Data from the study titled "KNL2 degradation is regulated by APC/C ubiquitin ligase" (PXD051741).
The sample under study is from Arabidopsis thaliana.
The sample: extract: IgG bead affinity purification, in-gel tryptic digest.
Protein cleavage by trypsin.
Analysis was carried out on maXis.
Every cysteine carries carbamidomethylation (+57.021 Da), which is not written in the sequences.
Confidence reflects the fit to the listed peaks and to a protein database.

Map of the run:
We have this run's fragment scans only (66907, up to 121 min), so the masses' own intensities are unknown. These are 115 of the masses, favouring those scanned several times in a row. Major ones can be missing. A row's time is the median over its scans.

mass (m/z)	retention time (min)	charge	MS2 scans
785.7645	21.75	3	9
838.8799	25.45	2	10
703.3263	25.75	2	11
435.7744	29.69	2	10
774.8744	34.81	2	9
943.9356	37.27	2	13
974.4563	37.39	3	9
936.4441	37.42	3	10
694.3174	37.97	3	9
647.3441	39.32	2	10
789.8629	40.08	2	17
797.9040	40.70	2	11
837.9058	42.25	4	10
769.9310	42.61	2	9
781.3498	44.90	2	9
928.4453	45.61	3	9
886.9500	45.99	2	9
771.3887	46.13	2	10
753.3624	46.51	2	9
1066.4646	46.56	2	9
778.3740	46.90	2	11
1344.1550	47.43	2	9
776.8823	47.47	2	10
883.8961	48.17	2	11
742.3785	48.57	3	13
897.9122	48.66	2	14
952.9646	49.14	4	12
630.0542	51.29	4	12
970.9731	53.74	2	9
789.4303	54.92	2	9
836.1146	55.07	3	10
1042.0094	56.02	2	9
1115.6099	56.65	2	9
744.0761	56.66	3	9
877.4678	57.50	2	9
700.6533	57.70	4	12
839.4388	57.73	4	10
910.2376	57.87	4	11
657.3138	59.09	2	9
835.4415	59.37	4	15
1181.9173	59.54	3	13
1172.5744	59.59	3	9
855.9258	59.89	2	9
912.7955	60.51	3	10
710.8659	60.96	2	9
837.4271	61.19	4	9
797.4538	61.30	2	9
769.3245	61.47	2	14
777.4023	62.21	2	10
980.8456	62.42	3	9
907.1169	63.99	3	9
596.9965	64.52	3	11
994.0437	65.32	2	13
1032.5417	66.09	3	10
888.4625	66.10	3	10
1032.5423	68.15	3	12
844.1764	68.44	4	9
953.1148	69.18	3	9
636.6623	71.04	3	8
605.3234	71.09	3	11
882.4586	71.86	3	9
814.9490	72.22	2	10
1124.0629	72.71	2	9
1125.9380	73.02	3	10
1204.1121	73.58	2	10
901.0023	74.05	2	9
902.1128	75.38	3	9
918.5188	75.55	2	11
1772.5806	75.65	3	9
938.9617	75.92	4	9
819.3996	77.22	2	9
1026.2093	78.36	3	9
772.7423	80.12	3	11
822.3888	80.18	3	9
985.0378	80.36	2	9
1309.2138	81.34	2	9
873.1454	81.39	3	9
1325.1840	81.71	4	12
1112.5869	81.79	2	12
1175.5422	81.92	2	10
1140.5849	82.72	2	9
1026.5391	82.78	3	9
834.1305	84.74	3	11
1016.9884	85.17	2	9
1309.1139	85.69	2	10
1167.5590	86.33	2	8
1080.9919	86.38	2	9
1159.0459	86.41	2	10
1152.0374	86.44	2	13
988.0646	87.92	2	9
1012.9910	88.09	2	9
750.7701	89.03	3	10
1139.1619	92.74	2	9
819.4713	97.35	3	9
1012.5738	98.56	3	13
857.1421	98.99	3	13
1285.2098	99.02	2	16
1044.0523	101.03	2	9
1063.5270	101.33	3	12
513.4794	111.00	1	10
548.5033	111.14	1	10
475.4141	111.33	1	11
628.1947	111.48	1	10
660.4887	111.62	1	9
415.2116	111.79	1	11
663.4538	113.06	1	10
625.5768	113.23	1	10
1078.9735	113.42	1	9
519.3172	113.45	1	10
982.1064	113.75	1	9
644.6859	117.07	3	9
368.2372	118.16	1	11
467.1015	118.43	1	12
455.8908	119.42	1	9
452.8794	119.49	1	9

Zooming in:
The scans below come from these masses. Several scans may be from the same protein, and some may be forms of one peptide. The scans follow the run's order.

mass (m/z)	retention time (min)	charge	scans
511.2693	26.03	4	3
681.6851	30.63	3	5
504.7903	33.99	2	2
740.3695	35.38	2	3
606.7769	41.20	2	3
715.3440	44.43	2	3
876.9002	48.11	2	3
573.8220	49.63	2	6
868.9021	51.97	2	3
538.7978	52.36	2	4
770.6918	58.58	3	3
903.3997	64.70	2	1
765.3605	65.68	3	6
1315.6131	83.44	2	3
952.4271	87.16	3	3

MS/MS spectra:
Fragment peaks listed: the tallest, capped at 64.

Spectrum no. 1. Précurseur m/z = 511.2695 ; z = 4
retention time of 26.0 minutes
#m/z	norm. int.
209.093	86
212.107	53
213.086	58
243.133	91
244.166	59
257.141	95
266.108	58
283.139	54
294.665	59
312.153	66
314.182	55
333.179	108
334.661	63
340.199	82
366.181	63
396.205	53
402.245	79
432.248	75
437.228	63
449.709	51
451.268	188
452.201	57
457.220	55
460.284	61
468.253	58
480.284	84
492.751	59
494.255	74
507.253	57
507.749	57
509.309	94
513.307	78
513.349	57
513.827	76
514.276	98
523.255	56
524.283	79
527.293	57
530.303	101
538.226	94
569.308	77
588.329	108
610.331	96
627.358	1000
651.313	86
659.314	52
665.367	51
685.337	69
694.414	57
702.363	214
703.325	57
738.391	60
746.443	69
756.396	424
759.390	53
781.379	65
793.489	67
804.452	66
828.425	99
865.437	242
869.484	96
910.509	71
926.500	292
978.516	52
Interpretation: NGKPNKPDVNLYNHYLR [90%]
Source protein: Pentatricopeptide repeat-containing protein At1g26460, mitochondrial (At1g26460, Q9FZD1)
Peak identities: 451.27 [y3], 588.33 [y4], 294.67 [y4++], 702.36 [y5], 865.44 [y6], 978.52 [y7], 685.34 [y5-NH3], 283.14 [b3-NH3]

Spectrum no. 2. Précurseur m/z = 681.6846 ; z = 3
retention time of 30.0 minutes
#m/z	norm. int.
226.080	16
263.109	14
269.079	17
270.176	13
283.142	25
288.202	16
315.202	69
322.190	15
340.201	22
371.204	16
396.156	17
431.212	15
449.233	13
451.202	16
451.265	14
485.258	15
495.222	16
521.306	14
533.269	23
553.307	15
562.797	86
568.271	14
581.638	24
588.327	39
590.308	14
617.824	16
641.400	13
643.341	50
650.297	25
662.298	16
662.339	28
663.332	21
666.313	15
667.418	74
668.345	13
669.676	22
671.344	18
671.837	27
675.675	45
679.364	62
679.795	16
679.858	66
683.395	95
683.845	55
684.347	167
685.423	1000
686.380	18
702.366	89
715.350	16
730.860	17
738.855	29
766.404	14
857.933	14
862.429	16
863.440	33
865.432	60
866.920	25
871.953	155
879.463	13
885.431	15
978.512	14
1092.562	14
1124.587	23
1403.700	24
Against scan 1, the neutral mass is about 0.98 Da heavier. Shared peaks include that scan's y3, y4, y5, y6 and y7.
Interpretation: N(deam)GKPNKPDVNLYNHYLR [95%]
Source protein: Pentatricopeptide repeat-containing protein At1g26460, mitochondrial (At1g26460, Q9FZD1)
Peak identities: 288.20 [y2], 451.27 [y3], 588.33 [y4], 702.37 [y5], 865.43 [y6], 978.51 [y7], 1092.56 [y8], 1403.70 [y11], 766.40 [y12++], 871.95 [y14++], 581.64 [y14+++], 643.34 [y16+++], 533.27 [b10++], 671.34 [b12++], 863.44 [y14-NH3++], 283.14 [b3-H2O], 495.22 [b5-NH3], 662.34 [b12-H2O++], 675.68 [precursor-H2O+++]

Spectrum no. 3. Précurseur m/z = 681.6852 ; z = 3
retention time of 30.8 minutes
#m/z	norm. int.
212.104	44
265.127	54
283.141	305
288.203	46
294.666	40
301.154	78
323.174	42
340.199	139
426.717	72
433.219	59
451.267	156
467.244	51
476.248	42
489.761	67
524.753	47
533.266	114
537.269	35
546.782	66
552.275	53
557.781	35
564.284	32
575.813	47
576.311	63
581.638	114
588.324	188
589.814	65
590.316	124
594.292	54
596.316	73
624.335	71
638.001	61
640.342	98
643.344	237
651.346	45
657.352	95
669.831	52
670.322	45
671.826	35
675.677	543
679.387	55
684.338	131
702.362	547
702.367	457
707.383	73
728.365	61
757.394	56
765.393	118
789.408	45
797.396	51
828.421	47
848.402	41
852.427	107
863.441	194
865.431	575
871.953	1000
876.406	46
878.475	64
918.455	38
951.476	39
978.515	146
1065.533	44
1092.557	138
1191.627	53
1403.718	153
Same precursor as scan 2. Shared peaks include that scan's y5, y6, y7, y8, y11, y14++, y14+++ and y16+++.
Interpretation: N(deam)GKPNKPDVNLYNHYLR [98%]
Source protein: Pentatricopeptide repeat-containing protein At1g26460, mitochondrial (At1g26460, Q9FZD1)
Peak identities: 288.20 [y2], 451.27 [y3], 588.32 [y4], 294.67 [y4++], 702.37 [y5], 865.43 [y6], 433.22 [y6++], 978.52 [y7], 489.76 [y7++], 1092.56 [y8], 546.78 [y8++], 1191.63 [y9], 596.32 [y9++], 1403.72 [y11], 702.36 [y11++], 871.95 [y14++], 581.64 [y14+++], 624.34 [y15+++], 643.34 [y16+++], 301.15 [b3], 640.34 [b6], 852.43 [b8], 426.72 [b8++], 476.25 [b9++], 1065.53 [b10], 533.27 [b10++], 589.81 [b11++], 728.37 [b13++], 848.40 [y6-NH3], 757.39 [y12-H2O++], 863.44 [y14-NH3++], 283.14 [b3-H2O], 467.24 [b9-H2O++], 524.75 [b10-NH3++], 675.68 [precursor-H2O+++], 212.10 [int. PN], 340.20 [int. KPN], 552.28 [int. PNKPD], 651.35 [int. PNKPDV]

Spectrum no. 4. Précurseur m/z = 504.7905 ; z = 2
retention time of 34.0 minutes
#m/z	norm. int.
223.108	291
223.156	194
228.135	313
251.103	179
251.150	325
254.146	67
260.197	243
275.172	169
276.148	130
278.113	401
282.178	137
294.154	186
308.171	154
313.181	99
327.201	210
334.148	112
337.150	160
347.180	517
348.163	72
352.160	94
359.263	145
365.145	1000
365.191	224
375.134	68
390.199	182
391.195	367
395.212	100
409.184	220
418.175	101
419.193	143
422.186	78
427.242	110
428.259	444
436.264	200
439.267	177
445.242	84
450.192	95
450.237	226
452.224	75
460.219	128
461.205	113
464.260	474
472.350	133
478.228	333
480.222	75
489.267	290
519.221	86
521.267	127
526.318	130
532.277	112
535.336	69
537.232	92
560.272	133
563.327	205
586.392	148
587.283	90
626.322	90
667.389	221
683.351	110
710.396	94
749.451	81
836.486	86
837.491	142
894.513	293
Interpretation: TASYNLVLK [90%]
Source protein: Pentatricopeptide repeat-containing protein At1g26460, mitochondrial (At1g26460, Q9FZD1)
Peak identities: 260.20 [y2], 359.26 [y3], 472.35 [y4], 586.39 [y5], 749.45 [y6], 836.49 [y7], 537.23 [b5], 519.22 [b5-H2O]

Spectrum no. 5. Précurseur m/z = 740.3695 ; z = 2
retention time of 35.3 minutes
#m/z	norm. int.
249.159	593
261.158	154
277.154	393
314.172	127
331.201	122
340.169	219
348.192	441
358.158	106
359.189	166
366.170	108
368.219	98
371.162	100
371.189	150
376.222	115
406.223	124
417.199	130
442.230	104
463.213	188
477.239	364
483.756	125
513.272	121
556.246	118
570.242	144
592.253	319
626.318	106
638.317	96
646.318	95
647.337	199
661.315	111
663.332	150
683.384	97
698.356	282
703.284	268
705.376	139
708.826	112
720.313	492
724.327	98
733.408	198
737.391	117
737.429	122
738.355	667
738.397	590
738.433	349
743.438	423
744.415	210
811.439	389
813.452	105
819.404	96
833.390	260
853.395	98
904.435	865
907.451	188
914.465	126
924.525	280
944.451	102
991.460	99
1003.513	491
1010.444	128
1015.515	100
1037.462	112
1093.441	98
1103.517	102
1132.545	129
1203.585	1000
Interpretation: YIAEVAIQEDNSK [99%]
Source protein: Pentatricopeptide repeat-containing protein At1g26460, mitochondrial (At1g26460, Q9FZD1)
Peak identities: 463.21 [y4], 592.25 [y5], 720.31 [y6], 833.39 [y7], 417.20 [y7++], 904.44 [y8], 1003.51 [y9], 1203.59 [y11], 277.15 [b2], 348.19 [b3], 477.24 [b4], 647.34 [b6], 1132.55 [b10], 703.28 [y6-NH3], 249.16 [a2], 314.17 [int. IAE], 371.19 [int. IQE], 442.23 [int. AIQE]

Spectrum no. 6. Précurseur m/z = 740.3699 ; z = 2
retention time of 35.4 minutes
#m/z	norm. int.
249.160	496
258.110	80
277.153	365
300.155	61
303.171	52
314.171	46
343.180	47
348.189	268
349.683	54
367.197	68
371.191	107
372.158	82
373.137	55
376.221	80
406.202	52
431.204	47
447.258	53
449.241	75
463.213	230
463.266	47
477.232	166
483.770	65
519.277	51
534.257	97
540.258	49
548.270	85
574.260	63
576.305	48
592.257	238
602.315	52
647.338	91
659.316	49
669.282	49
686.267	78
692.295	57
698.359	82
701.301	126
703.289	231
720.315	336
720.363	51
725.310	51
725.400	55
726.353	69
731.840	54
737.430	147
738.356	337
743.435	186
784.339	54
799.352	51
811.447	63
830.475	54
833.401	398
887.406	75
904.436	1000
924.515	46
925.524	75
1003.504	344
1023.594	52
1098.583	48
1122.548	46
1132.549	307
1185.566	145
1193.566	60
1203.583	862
Same precursor as scan 5 and at about the same time. Recurring here: that scan's b10, y4, y5, y6, y7, y8, y9 and y11.
Interpretation: YIAEVAIQEDNSK [99%]
Source protein: Pentatricopeptide repeat-containing protein At1g26460, mitochondrial (At1g26460, Q9FZD1)
Peak identities: 463.21 [y4], 592.26 [y5], 720.32 [y6], 833.40 [y7], 904.44 [y8], 1003.50 [y9], 1203.58 [y11], 277.15 [b2], 348.19 [b3], 477.23 [b4], 576.31 [b5], 647.34 [b6], 1132.55 [b10], 703.29 [y6-NH3], 887.41 [y8-NH3], 1185.57 [y11-H2O], 249.16 [a2], 449.24 [a4], 258.11 [int. QE], 300.16 [int. AEV], 314.17 [int. IAE], 371.19 [int. IQE], 373.14 [int. QED]

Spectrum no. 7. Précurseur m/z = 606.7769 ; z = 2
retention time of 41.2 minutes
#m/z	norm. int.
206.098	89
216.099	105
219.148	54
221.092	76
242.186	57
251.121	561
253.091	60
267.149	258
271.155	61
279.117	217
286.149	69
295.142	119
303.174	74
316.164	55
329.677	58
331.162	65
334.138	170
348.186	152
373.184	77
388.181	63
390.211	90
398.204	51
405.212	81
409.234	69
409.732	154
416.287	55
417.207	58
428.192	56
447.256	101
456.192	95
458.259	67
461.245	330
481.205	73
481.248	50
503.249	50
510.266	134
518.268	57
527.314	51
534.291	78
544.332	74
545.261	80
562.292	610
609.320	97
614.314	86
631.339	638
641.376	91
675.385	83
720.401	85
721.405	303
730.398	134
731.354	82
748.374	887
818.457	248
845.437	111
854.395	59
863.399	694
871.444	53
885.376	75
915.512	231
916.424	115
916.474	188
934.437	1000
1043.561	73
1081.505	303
Interpretation: MFADWTASQR [99%]
Source protein: Pentatricopeptide repeat-containing protein At1g26460, mitochondrial (At1g26460, Q9FZD1)
Peak identities: 303.17 [y2], 390.21 [y3], 461.25 [y4], 562.29 [y5], 748.37 [y6], 863.40 [y7], 934.44 [y8], 1081.51 [y9], 279.12 [b2], 286.15 [y2-NH3], 373.18 [y3-NH3], 545.26 [y5-NH3], 731.35 [y6-NH3], 916.42 [y8-H2O], 251.12 [a2], 216.10 [int. SQ], 334.14 [int. FAD], 388.18 [int. TASQ]

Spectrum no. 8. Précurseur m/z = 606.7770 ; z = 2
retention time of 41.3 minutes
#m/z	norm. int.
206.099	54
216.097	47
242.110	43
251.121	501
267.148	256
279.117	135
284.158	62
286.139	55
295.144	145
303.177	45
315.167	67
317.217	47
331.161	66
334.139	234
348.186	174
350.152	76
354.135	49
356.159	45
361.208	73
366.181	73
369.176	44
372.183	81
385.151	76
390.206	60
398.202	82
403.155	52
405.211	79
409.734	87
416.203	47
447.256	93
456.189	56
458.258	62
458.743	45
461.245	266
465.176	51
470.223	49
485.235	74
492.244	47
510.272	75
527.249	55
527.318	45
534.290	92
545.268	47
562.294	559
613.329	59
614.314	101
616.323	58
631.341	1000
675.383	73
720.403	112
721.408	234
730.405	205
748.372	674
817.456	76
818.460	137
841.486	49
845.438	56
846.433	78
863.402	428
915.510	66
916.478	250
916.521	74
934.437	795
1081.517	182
Same precursor as scan 7 and at about the same time. Recurring here: that scan's b2, y2, y3, y4, y5, y6, y7 and y8.
Interpretation: MFADWTASQR [99%]
Source protein: Pentatricopeptide repeat-containing protein At1g26460, mitochondrial (At1g26460, Q9FZD1)
Peak identities: 303.18 [y2], 390.21 [y3], 461.25 [y4], 562.29 [y5], 748.37 [y6], 863.40 [y7], 934.44 [y8], 279.12 [b2], 350.15 [b3], 465.18 [b4], 545.27 [y5-NH3], 366.18 [y6-NH3++], 251.12 [a2], 216.10 [int. SQ], 334.14 [int. FAD]

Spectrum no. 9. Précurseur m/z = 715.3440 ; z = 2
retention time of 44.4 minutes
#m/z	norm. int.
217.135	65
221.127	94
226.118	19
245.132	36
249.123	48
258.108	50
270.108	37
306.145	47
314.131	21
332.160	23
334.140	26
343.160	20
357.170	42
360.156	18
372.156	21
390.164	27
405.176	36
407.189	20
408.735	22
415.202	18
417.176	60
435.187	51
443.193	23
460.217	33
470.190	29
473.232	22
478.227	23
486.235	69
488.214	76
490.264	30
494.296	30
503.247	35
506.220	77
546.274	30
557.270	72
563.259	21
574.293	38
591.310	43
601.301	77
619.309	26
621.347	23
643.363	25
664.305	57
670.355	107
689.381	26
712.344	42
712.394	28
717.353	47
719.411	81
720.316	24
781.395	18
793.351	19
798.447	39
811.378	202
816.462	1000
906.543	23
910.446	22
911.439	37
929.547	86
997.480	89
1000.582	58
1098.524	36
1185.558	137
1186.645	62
Interpretation: MLSTSVFTECVR [99%]
Source protein: Pentatricopeptide repeat-containing protein At1g26460, mitochondrial (At1g26460, Q9FZD1)
Peak identities: 563.26 [y4], 664.31 [y5], 811.38 [y6], 910.45 [y7], 997.48 [y8], 1098.52 [y9], 1185.56 [y10], 245.13 [b2], 332.16 [b3], 619.31 [b6], 415.20 [b4-H2O], 601.30 [b6-H2O], 217.14 [a2]

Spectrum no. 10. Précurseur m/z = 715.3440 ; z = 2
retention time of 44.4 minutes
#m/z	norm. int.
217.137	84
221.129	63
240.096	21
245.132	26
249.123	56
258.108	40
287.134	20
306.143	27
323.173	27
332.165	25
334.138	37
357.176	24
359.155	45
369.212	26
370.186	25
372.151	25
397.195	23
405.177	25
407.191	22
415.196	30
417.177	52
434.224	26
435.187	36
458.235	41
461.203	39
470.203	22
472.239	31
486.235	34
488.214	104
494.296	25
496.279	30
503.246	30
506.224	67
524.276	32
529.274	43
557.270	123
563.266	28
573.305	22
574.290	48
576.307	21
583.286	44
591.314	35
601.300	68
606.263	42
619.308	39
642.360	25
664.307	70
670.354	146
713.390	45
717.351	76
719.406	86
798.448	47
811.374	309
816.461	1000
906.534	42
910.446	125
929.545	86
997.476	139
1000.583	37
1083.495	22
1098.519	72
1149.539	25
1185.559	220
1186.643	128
Same precursor as scan 9 and at about the same time. The peaks in common include scan 9's b6, y4, y5, y6, y7, y8, y9 and y10.
Interpretation: MLSTSVFTECVR [99%]
Source protein: Pentatricopeptide repeat-containing protein At1g26460, mitochondrial (At1g26460, Q9FZD1)
Peak identities: 434.22 [y3], 563.27 [y4], 664.31 [y5], 811.37 [y6], 910.45 [y7], 997.48 [y8], 1098.52 [y9], 1185.56 [y10], 245.13 [b2], 332.17 [b3], 619.31 [b6], 415.20 [b4-H2O], 601.30 [b6-H2O], 217.14 [a2], 591.31 [a6]

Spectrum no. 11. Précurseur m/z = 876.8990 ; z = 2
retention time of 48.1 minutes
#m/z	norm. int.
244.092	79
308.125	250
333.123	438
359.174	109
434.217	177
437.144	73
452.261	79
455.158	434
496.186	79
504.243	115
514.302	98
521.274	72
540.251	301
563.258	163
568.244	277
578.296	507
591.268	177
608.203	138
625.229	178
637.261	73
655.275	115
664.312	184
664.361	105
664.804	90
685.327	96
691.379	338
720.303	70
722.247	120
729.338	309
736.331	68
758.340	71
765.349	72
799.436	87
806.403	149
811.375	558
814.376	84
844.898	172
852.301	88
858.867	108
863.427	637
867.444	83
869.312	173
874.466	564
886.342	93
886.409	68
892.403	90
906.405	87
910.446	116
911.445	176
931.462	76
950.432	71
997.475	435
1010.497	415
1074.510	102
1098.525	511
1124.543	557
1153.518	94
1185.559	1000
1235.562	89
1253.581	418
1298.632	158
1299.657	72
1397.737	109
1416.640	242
Relative to scan 9, this peptide measures about 323.11 Da heavier. The peaks in common include that scan's y4, y5, y6, y7, y8, y9 and y10. Moved by the same mass: that scan's b2 to 568.24 (b5 here), b3 to 655.28 (b6 here).
Interpretation: SGYM(ox)LSTSVFTECVR [99%]
Source protein: Pentatricopeptide repeat-containing protein At1g26460, mitochondrial (At1g26460, Q9FZD1)
Peak identities: 434.22 [y3], 563.26 [y4], 664.31 [y5], 811.38 [y6], 910.45 [y7], 997.48 [y8], 1098.53 [y9], 1185.56 [y10], 1298.63 [y11], 308.13 [b3], 455.16 [b4], 568.24 [b5], 655.28 [b6], 437.14 [b4-H2O], 504.24 [b5-CH4SO], 637.26 [b6-H2O], 540.25 [a5], 844.90 [precursor-CH4SO++]

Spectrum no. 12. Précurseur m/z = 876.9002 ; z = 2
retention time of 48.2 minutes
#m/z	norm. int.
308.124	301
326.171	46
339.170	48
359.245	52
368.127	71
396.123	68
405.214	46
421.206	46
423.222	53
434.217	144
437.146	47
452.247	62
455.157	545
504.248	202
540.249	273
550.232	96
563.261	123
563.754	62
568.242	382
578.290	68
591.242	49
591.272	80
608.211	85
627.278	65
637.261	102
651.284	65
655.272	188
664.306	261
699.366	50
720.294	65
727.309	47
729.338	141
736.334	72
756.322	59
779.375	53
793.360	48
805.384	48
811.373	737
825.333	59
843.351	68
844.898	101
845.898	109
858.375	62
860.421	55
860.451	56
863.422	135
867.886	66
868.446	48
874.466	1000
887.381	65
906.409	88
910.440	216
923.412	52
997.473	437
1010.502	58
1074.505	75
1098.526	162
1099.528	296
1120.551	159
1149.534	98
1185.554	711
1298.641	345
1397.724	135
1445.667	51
The same precursor as scan 11 and at about the same time. Recurring here: scan 11's y4, y5, y6, y7, y8, y9, y10 and y11.
Interpretation: SGYM(ox)LSTSVFTECVR [99%]
Source protein: Pentatricopeptide repeat-containing protein At1g26460, mitochondrial (At1g26460, Q9FZD1)
Peak identities: 434.22 [y3], 563.26 [y4], 664.31 [y5], 811.37 [y6], 910.44 [y7], 997.47 [y8], 1098.53 [y9], 1185.55 [y10], 1298.64 [y11], 1445.67 [y12], 308.12 [b3], 455.16 [b4], 568.24 [b5], 655.27 [b6], 756.32 [b7], 843.35 [b8], 793.36 [y6-H2O], 437.15 [b4-H2O], 550.23 [b5-H2O], 591.27 [b6-CH4SO], 637.26 [b6-H2O], 825.33 [b8-H2O], 540.25 [a5], 627.28 [a6], 844.90 [precursor-CH4SO++], 867.89 [precursor-H2O++], 368.13 [int. GYM(ox)]

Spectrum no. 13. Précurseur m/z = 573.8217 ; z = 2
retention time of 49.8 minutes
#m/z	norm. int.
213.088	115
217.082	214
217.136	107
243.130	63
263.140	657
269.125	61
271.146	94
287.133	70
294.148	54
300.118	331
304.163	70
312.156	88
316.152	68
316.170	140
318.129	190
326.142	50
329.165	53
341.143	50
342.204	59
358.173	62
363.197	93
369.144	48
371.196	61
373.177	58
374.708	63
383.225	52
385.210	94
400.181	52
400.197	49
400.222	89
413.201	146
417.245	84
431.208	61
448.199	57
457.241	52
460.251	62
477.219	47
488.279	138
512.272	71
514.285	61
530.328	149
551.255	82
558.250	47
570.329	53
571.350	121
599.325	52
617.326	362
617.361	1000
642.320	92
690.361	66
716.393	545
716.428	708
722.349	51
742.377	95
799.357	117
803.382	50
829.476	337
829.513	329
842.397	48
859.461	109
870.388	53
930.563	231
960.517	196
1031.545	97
Interpretation: TDTLVSIIER [99%]
Source protein: Pentatricopeptide repeat-containing protein At1g26460, mitochondrial (At1g26460, Q9FZD1)
Peak identities: 304.16 [y2], 417.25 [y3], 530.33 [y4], 617.36 [y5], 716.43 [y6], 829.51 [y7], 930.56 [y8], 217.08 [b2], 318.13 [b3], 431.21 [b4], 287.13 [y2-NH3], 400.22 [y3-NH3], 300.12 [b3-H2O], 413.20 [b4-H2O], 512.27 [b5-H2O]

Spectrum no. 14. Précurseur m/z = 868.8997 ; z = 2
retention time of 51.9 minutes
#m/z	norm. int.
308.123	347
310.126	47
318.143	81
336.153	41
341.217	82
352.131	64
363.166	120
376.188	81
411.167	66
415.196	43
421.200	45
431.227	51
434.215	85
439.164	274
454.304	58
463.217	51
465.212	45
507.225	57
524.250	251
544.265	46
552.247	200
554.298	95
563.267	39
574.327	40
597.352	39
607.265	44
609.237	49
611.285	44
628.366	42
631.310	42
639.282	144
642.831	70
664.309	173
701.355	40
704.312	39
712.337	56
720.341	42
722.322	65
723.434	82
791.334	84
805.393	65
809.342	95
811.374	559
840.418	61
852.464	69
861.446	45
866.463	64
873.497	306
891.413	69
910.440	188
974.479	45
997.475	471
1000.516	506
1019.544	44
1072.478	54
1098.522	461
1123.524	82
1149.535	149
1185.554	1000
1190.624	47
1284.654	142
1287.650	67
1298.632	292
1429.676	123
Compared with scan 11, the neutral mass is about 16.00 Da lighter. Recurring here: scan 11's y3, y5, y6, y7, y8, y9, y10 and y11. Moved by the same mass: that scan's b4 to 439.16, b5 to 552.25, b6 to 639.28.
Interpretation: SGYMLSTSVFTECVR [99%]
Source protein: Pentatricopeptide repeat-containing protein At1g26460, mitochondrial (At1g26460, Q9FZD1)
Peak identities: 434.22 [y3], 664.31 [y5], 811.37 [y6], 910.44 [y7], 997.48 [y8], 1098.52 [y9], 1185.55 [y10], 1298.63 [y11], 1429.68 [y12], 308.12 [b3], 439.16 [b4], 552.25 [b5], 639.28 [b6], 722.32 [b7-H2O], 809.34 [b8-H2O], 411.17 [a4], 524.25 [a5], 611.29 [a6], 352.13 [int. GYM], 465.21 [int. GYML]

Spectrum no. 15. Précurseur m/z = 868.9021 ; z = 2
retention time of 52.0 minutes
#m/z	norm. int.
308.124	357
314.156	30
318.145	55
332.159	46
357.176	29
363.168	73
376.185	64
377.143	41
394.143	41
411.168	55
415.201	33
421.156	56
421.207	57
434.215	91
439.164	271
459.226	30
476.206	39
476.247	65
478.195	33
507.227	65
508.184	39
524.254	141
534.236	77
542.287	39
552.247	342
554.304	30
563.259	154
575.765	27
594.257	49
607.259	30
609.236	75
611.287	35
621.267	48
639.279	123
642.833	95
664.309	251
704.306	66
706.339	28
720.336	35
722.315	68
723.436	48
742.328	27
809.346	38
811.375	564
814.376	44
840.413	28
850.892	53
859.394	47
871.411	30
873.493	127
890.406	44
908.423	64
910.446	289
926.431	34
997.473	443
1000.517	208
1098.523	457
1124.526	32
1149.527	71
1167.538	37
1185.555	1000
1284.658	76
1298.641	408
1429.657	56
Same precursor as scan 14 and at about the same time. Shared peaks include that scan's y3, y5, y6, y7, y8, y9, y10 and y11.
Interpretation: SGYMLSTSVFTECVR [99%]
Source protein: Pentatricopeptide repeat-containing protein At1g26460, mitochondrial (At1g26460, Q9FZD1)
Peak identities: 434.22 [y3], 563.26 [y4], 664.31 [y5], 811.38 [y6], 910.45 [y7], 997.47 [y8], 1098.52 [y9], 1185.56 [y10], 1298.64 [y11], 308.12 [b3], 439.16 [b4], 552.25 [b5], 639.28 [b6], 926.43 [b9], 1167.54 [y10-H2O], 706.34 [y12-H2O++], 421.16 [b4-H2O], 534.24 [b5-H2O], 621.27 [b6-H2O], 722.32 [b7-H2O], 809.35 [b8-H2O], 908.42 [b9-H2O], 411.17 [a4], 524.25 [a5], 611.29 [a6]

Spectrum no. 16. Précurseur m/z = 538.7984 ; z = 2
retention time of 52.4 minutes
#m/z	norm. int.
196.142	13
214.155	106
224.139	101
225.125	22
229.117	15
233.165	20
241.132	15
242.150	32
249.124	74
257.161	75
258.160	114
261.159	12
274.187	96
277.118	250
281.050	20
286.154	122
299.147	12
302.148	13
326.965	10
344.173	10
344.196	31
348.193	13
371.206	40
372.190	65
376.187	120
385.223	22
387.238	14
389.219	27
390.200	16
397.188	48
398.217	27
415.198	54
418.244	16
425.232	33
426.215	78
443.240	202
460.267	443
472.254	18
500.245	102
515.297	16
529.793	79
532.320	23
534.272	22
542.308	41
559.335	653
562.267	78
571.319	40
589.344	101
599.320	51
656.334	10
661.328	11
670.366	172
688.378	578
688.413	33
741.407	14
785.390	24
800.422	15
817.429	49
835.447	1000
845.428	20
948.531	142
Interpretation: QLFEVWVR [99%]
Source protein: Pentatricopeptide repeat-containing protein At1g26460, mitochondrial (At1g26460, Q9FZD1)
Peak identities: 274.19 [y2], 460.27 [y3], 559.34 [y4], 688.38 [y5], 835.45 [y6], 948.53 [y7], 242.15 [b2], 389.22 [b3], 257.16 [y2-NH3], 443.24 [y3-NH3], 542.31 [y4-NH3], 670.37 [y5-H2O], 817.43 [y6-H2O], 224.14 [b2-H2O], 225.13 [b2-NH3], 371.21 [b3-H2O], 372.19 [b3-NH3], 599.32 [b5-H2O], 214.16 [a2], 529.79 [precursor-H2O++], 229.12 [int. EV], 233.17 [int. LF-CO], 249.12 [int. FE-CO], 258.16 [int. VW-CO], 261.16 [int. LF], 277.12 [int. FE], 286.15 [int. VW], 376.19 [int. FEV], 385.22 [int. VWV], 390.20 [int. LFE], 397.19 [int. EVW-H2O], 415.20 [int. EVW], 562.27 [int. FEVW]

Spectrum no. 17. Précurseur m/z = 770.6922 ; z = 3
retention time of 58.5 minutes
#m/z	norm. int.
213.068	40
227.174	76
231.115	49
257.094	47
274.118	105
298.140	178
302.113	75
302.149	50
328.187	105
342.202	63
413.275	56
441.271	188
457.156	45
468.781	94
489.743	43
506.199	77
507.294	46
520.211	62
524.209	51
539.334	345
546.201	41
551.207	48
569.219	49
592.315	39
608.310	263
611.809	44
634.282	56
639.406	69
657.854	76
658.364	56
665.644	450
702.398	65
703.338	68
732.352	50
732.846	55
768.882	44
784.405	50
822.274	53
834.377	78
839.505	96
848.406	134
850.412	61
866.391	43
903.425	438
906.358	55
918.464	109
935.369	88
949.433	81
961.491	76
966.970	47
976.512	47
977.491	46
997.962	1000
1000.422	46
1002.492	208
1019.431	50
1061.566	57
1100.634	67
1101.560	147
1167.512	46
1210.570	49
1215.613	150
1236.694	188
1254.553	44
Interpretation: DSLPDDESYDLVIGM(ox)HFGVGK [90%]
Source protein: Pentatricopeptide repeat-containing protein At1g26460, mitochondrial (At1g26460, Q9FZD1)
Peak identities: 507.29 [y5], 848.41 [y8], 961.49 [y9], 949.43 [y17++], 997.96 [y18++], 665.64 [y18+++], 703.34 [y19+++], 732.35 [y20+++], 784.41 [y8-CH4SO], 298.14 [b3-H2O], 457.16 [int. PDDE]
Likely co-fragmented peptide: VVEIVVPELEEMR/2 at m/z 771.42, with 328.19 [b3], 441.27 [b4], 639.41 [b6], 903.43 [y7], 1002.49 [y8], 1101.56 [y9]

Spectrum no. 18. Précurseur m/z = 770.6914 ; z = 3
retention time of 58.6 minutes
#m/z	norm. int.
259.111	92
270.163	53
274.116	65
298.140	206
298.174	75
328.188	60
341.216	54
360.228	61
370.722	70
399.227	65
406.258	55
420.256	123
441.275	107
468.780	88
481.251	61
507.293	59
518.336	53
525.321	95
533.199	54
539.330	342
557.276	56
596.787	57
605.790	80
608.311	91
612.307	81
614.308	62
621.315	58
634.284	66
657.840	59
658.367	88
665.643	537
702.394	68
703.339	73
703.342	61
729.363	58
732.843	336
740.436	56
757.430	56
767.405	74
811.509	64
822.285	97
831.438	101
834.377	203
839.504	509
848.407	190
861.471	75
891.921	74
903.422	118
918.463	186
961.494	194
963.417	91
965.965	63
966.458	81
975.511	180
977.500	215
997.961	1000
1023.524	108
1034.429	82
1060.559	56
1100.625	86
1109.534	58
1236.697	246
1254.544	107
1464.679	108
Same precursor as scan 17 and at about the same time. The peaks in common include scan 17's y5, y8, y9, y18++, y18+++ and y19+++.
Interpretation: DSLPDDESYDLVIGM(ox)HFGVGK [90%]
Source protein: Pentatricopeptide repeat-containing protein At1g26460, mitochondrial (At1g26460, Q9FZD1)
Peak identities: 360.23 [y4], 507.29 [y5], 848.41 [y8], 961.49 [y9], 481.25 [y9++], 1060.56 [y10], 891.92 [y16++], 997.96 [y18++], 665.64 [y18+++], 703.34 [y19+++], 965.97 [y18-CH4SO++], 298.14 [b3-H2O], 298.17 [int. SLP], 328.19 [int. DLV], 966.46 [y18-CH4SO++ isotope]

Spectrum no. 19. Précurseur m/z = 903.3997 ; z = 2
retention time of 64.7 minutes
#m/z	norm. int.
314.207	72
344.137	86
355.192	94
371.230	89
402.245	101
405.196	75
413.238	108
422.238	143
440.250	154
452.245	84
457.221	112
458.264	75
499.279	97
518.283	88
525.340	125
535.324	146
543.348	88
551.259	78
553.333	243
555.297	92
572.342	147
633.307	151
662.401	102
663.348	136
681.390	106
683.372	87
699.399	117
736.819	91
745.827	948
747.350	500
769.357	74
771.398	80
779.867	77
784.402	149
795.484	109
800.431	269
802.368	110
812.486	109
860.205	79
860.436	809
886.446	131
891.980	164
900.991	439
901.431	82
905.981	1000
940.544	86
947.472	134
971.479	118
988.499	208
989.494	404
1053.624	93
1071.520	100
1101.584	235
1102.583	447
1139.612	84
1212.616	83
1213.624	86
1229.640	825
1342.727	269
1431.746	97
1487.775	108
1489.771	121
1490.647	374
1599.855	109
Relative to scan 18, the neutral mass is about 504.27 Da lighter. Shifted by that mass, divided by the ion's charge: scan 18's y8 to 344.14 (y3 here), y9 to 457.22 (y4 here), y18++ to 745.83 (y13++ here).
Interpretation: DSLPDDESYDLVIGMH [75%]
Source protein: Pentatricopeptide repeat-containing protein At1g26460, mitochondrial (At1g26460, Q9FZD1), if the peptide is right
Peak identities: 344.14 [y3], 457.22 [y4], 784.40 [y7], 947.47 [y8], 1490.65 [y13], 745.83 [y13++], 802.37 [y14++], 736.82 [y13-H2O++]

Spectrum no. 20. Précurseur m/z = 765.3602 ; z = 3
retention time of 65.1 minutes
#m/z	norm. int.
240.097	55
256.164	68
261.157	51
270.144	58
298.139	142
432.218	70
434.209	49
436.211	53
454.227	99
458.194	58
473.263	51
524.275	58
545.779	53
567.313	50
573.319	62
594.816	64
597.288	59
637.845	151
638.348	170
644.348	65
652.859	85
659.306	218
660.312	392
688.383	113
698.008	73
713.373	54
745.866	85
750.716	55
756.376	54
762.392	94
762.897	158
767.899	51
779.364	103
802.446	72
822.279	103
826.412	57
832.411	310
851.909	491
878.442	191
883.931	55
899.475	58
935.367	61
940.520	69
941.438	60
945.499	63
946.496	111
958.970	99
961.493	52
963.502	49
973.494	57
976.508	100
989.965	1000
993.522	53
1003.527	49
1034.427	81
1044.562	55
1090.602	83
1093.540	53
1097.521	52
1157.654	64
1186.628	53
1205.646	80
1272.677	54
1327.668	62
Compared with scan 18, the neutral mass is about 15.99 Da lighter. Moved by the same mass, divided by the ion's charge: scan 18's y8 to 832.41, y9 to 945.50, y10 to 1044.56, y16++ to 883.93, y18++ to 989.97.
Interpretation: DSLPDDESYDLVIGMHFGVGK [99%]
Source protein: Pentatricopeptide repeat-containing protein At1g26460, mitochondrial (At1g26460, Q9FZD1)
Peak identities: 644.35 [y6], 832.41 [y8], 945.50 [y9], 1044.56 [y10], 1157.65 [y11], 1272.68 [y12], 826.41 [y15++], 883.93 [y16++], 941.44 [y17++], 989.97 [y18++], 660.31 [y18+++], 698.01 [y19+++], 298.14 [b3-H2O]

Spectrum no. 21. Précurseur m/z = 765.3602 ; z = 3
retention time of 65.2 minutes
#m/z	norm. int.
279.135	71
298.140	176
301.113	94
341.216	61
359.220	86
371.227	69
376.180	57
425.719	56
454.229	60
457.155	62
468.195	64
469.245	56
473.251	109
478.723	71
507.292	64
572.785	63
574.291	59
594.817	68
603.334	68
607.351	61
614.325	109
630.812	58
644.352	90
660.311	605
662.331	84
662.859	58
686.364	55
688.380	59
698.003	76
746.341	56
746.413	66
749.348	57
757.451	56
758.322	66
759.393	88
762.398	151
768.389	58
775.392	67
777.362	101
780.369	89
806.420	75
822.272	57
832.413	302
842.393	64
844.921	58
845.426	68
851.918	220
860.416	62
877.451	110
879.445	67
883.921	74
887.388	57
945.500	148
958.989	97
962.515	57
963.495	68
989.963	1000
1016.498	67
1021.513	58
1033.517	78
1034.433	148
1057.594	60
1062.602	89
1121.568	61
Same precursor as scan 20 and at about the same time. Shared peaks include scan 20's y6, y8, y9, y16++, y18++, y18+++ and y19+++.
Interpretation: DSLPDDESYDLVIGMHFGVGK [90%]
Source protein: Pentatricopeptide repeat-containing protein At1g26460, mitochondrial (At1g26460, Q9FZD1)
Peak identities: 507.29 [y5], 644.35 [y6], 775.39 [y7], 832.41 [y8], 945.50 [y9], 473.25 [y9++], 883.92 [y16++], 989.96 [y18++], 660.31 [y18+++], 698.00 [y19+++], 298.14 [b3-H2O], 457.16 [int. PDDE]

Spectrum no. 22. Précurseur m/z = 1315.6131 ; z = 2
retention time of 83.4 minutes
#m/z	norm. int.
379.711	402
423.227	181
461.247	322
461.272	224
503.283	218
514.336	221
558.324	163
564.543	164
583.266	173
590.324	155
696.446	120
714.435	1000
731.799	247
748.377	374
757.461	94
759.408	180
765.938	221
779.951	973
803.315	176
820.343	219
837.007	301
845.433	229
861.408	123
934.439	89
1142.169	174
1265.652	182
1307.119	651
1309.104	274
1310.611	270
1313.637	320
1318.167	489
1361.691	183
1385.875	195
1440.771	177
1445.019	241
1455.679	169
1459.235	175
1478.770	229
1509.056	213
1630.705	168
Against scan 8, this peptide measures about 1417.67 Da heavier. The peaks in common include that scan's y4, y6 and y8.
Interpretation: ALSETLDMNSLLNM(ox)FADWTASQR [60%]
Source protein: Pentatricopeptide repeat-containing protein At1g26460, mitochondrial (At1g26460, Q9FZD1), if the peptide is right
Peak identities: 461.25 [y4], 748.38 [y6], 934.44 [y8], 1455.68 [y12], 861.41 [b8], 1307.12 [precursor-NH3++]

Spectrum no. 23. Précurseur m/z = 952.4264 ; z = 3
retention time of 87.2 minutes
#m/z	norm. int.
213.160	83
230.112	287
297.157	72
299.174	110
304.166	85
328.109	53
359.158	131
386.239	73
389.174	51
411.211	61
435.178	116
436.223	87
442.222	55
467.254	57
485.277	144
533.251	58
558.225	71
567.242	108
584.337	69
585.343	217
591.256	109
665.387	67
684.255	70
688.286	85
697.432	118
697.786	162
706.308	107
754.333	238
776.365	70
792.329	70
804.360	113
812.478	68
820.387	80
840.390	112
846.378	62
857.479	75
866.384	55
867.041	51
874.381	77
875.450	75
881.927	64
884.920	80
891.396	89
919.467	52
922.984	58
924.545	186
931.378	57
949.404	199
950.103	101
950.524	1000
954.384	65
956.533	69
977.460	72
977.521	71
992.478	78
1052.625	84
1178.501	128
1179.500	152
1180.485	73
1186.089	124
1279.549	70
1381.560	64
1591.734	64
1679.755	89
Interpretation: ANLMM(ox)GASAGDMLDLVAPMEEFSVEPN [30%] / ANLM(ox)MGASAGDMLDLVAPMEEFSVEPN [25%]
Localization is not certain.
Source protein: Pentatricopeptide repeat-containing protein At1g26460, mitochondrial (At1g26460, Q9FZD1), if the peptide is right
Peak identities, taking the likeliest candidate: 230.11 [y2], 359.16 [y3], 1178.50 [y10], 299.17 [b3], 792.33 [b8], 1279.55 [b13], 688.29 [b7-NH3], 1179.50 [y10 isotope]

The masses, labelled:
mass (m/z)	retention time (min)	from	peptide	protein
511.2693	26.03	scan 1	NGKPNKPDVNLYNHYLR	At1g26460
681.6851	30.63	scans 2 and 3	N(deam)GKPNKPDVNLYNHYLR	At1g26460
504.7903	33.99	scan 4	TASYNLVLK	At1g26460
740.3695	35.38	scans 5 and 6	YIAEVAIQEDNSK	At1g26460
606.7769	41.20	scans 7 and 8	MFADWTASQR	At1g26460
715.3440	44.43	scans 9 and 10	MLSTSVFTECVR	At1g26460
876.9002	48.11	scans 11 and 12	SGYM(ox)LSTSVFTECVR	At1g26460
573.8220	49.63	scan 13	TDTLVSIIER	At1g26460
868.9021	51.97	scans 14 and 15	SGYMLSTSVFTECVR	At1g26460
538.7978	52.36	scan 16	QLFEVWVR	At1g26460
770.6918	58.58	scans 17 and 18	DSLPDDESYDLVIGM(ox)HFGVGK	At1g26460
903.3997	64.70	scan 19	DSLPDDESYDLVIGMH (uncertain)	At1g26460, if the peptide is right
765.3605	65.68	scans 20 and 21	DSLPDDESYDLVIGMHFGVGK	At1g26460
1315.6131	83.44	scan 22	ALSETLDMNSLLNM(ox)FADWTASQR (uncertain)	At1g26460, if the peptide is right
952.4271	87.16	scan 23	ANLMM(ox)GASAGDMLDLVAPMEEFSVEPN (only a guess)	At1g26460, if the peptide is right

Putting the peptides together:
- Scans 1, 2, 3, 4, 5, 6, 7, 8, 9, 10, 11, 12, 13, 14, 15, 16, 17, 18, 20 and 21: 9 peptides of Pentatricopeptide repeat-containing protein At1g26460, mitochondrial (At1g26460, Q9FZD1). These scans cover residues 120-129, 135-142, 147-163, 191-199, 223-243, 257-271, 279-288 and 307-319 of its 630 residues. Scans 19, 22 and 23 may belong here too.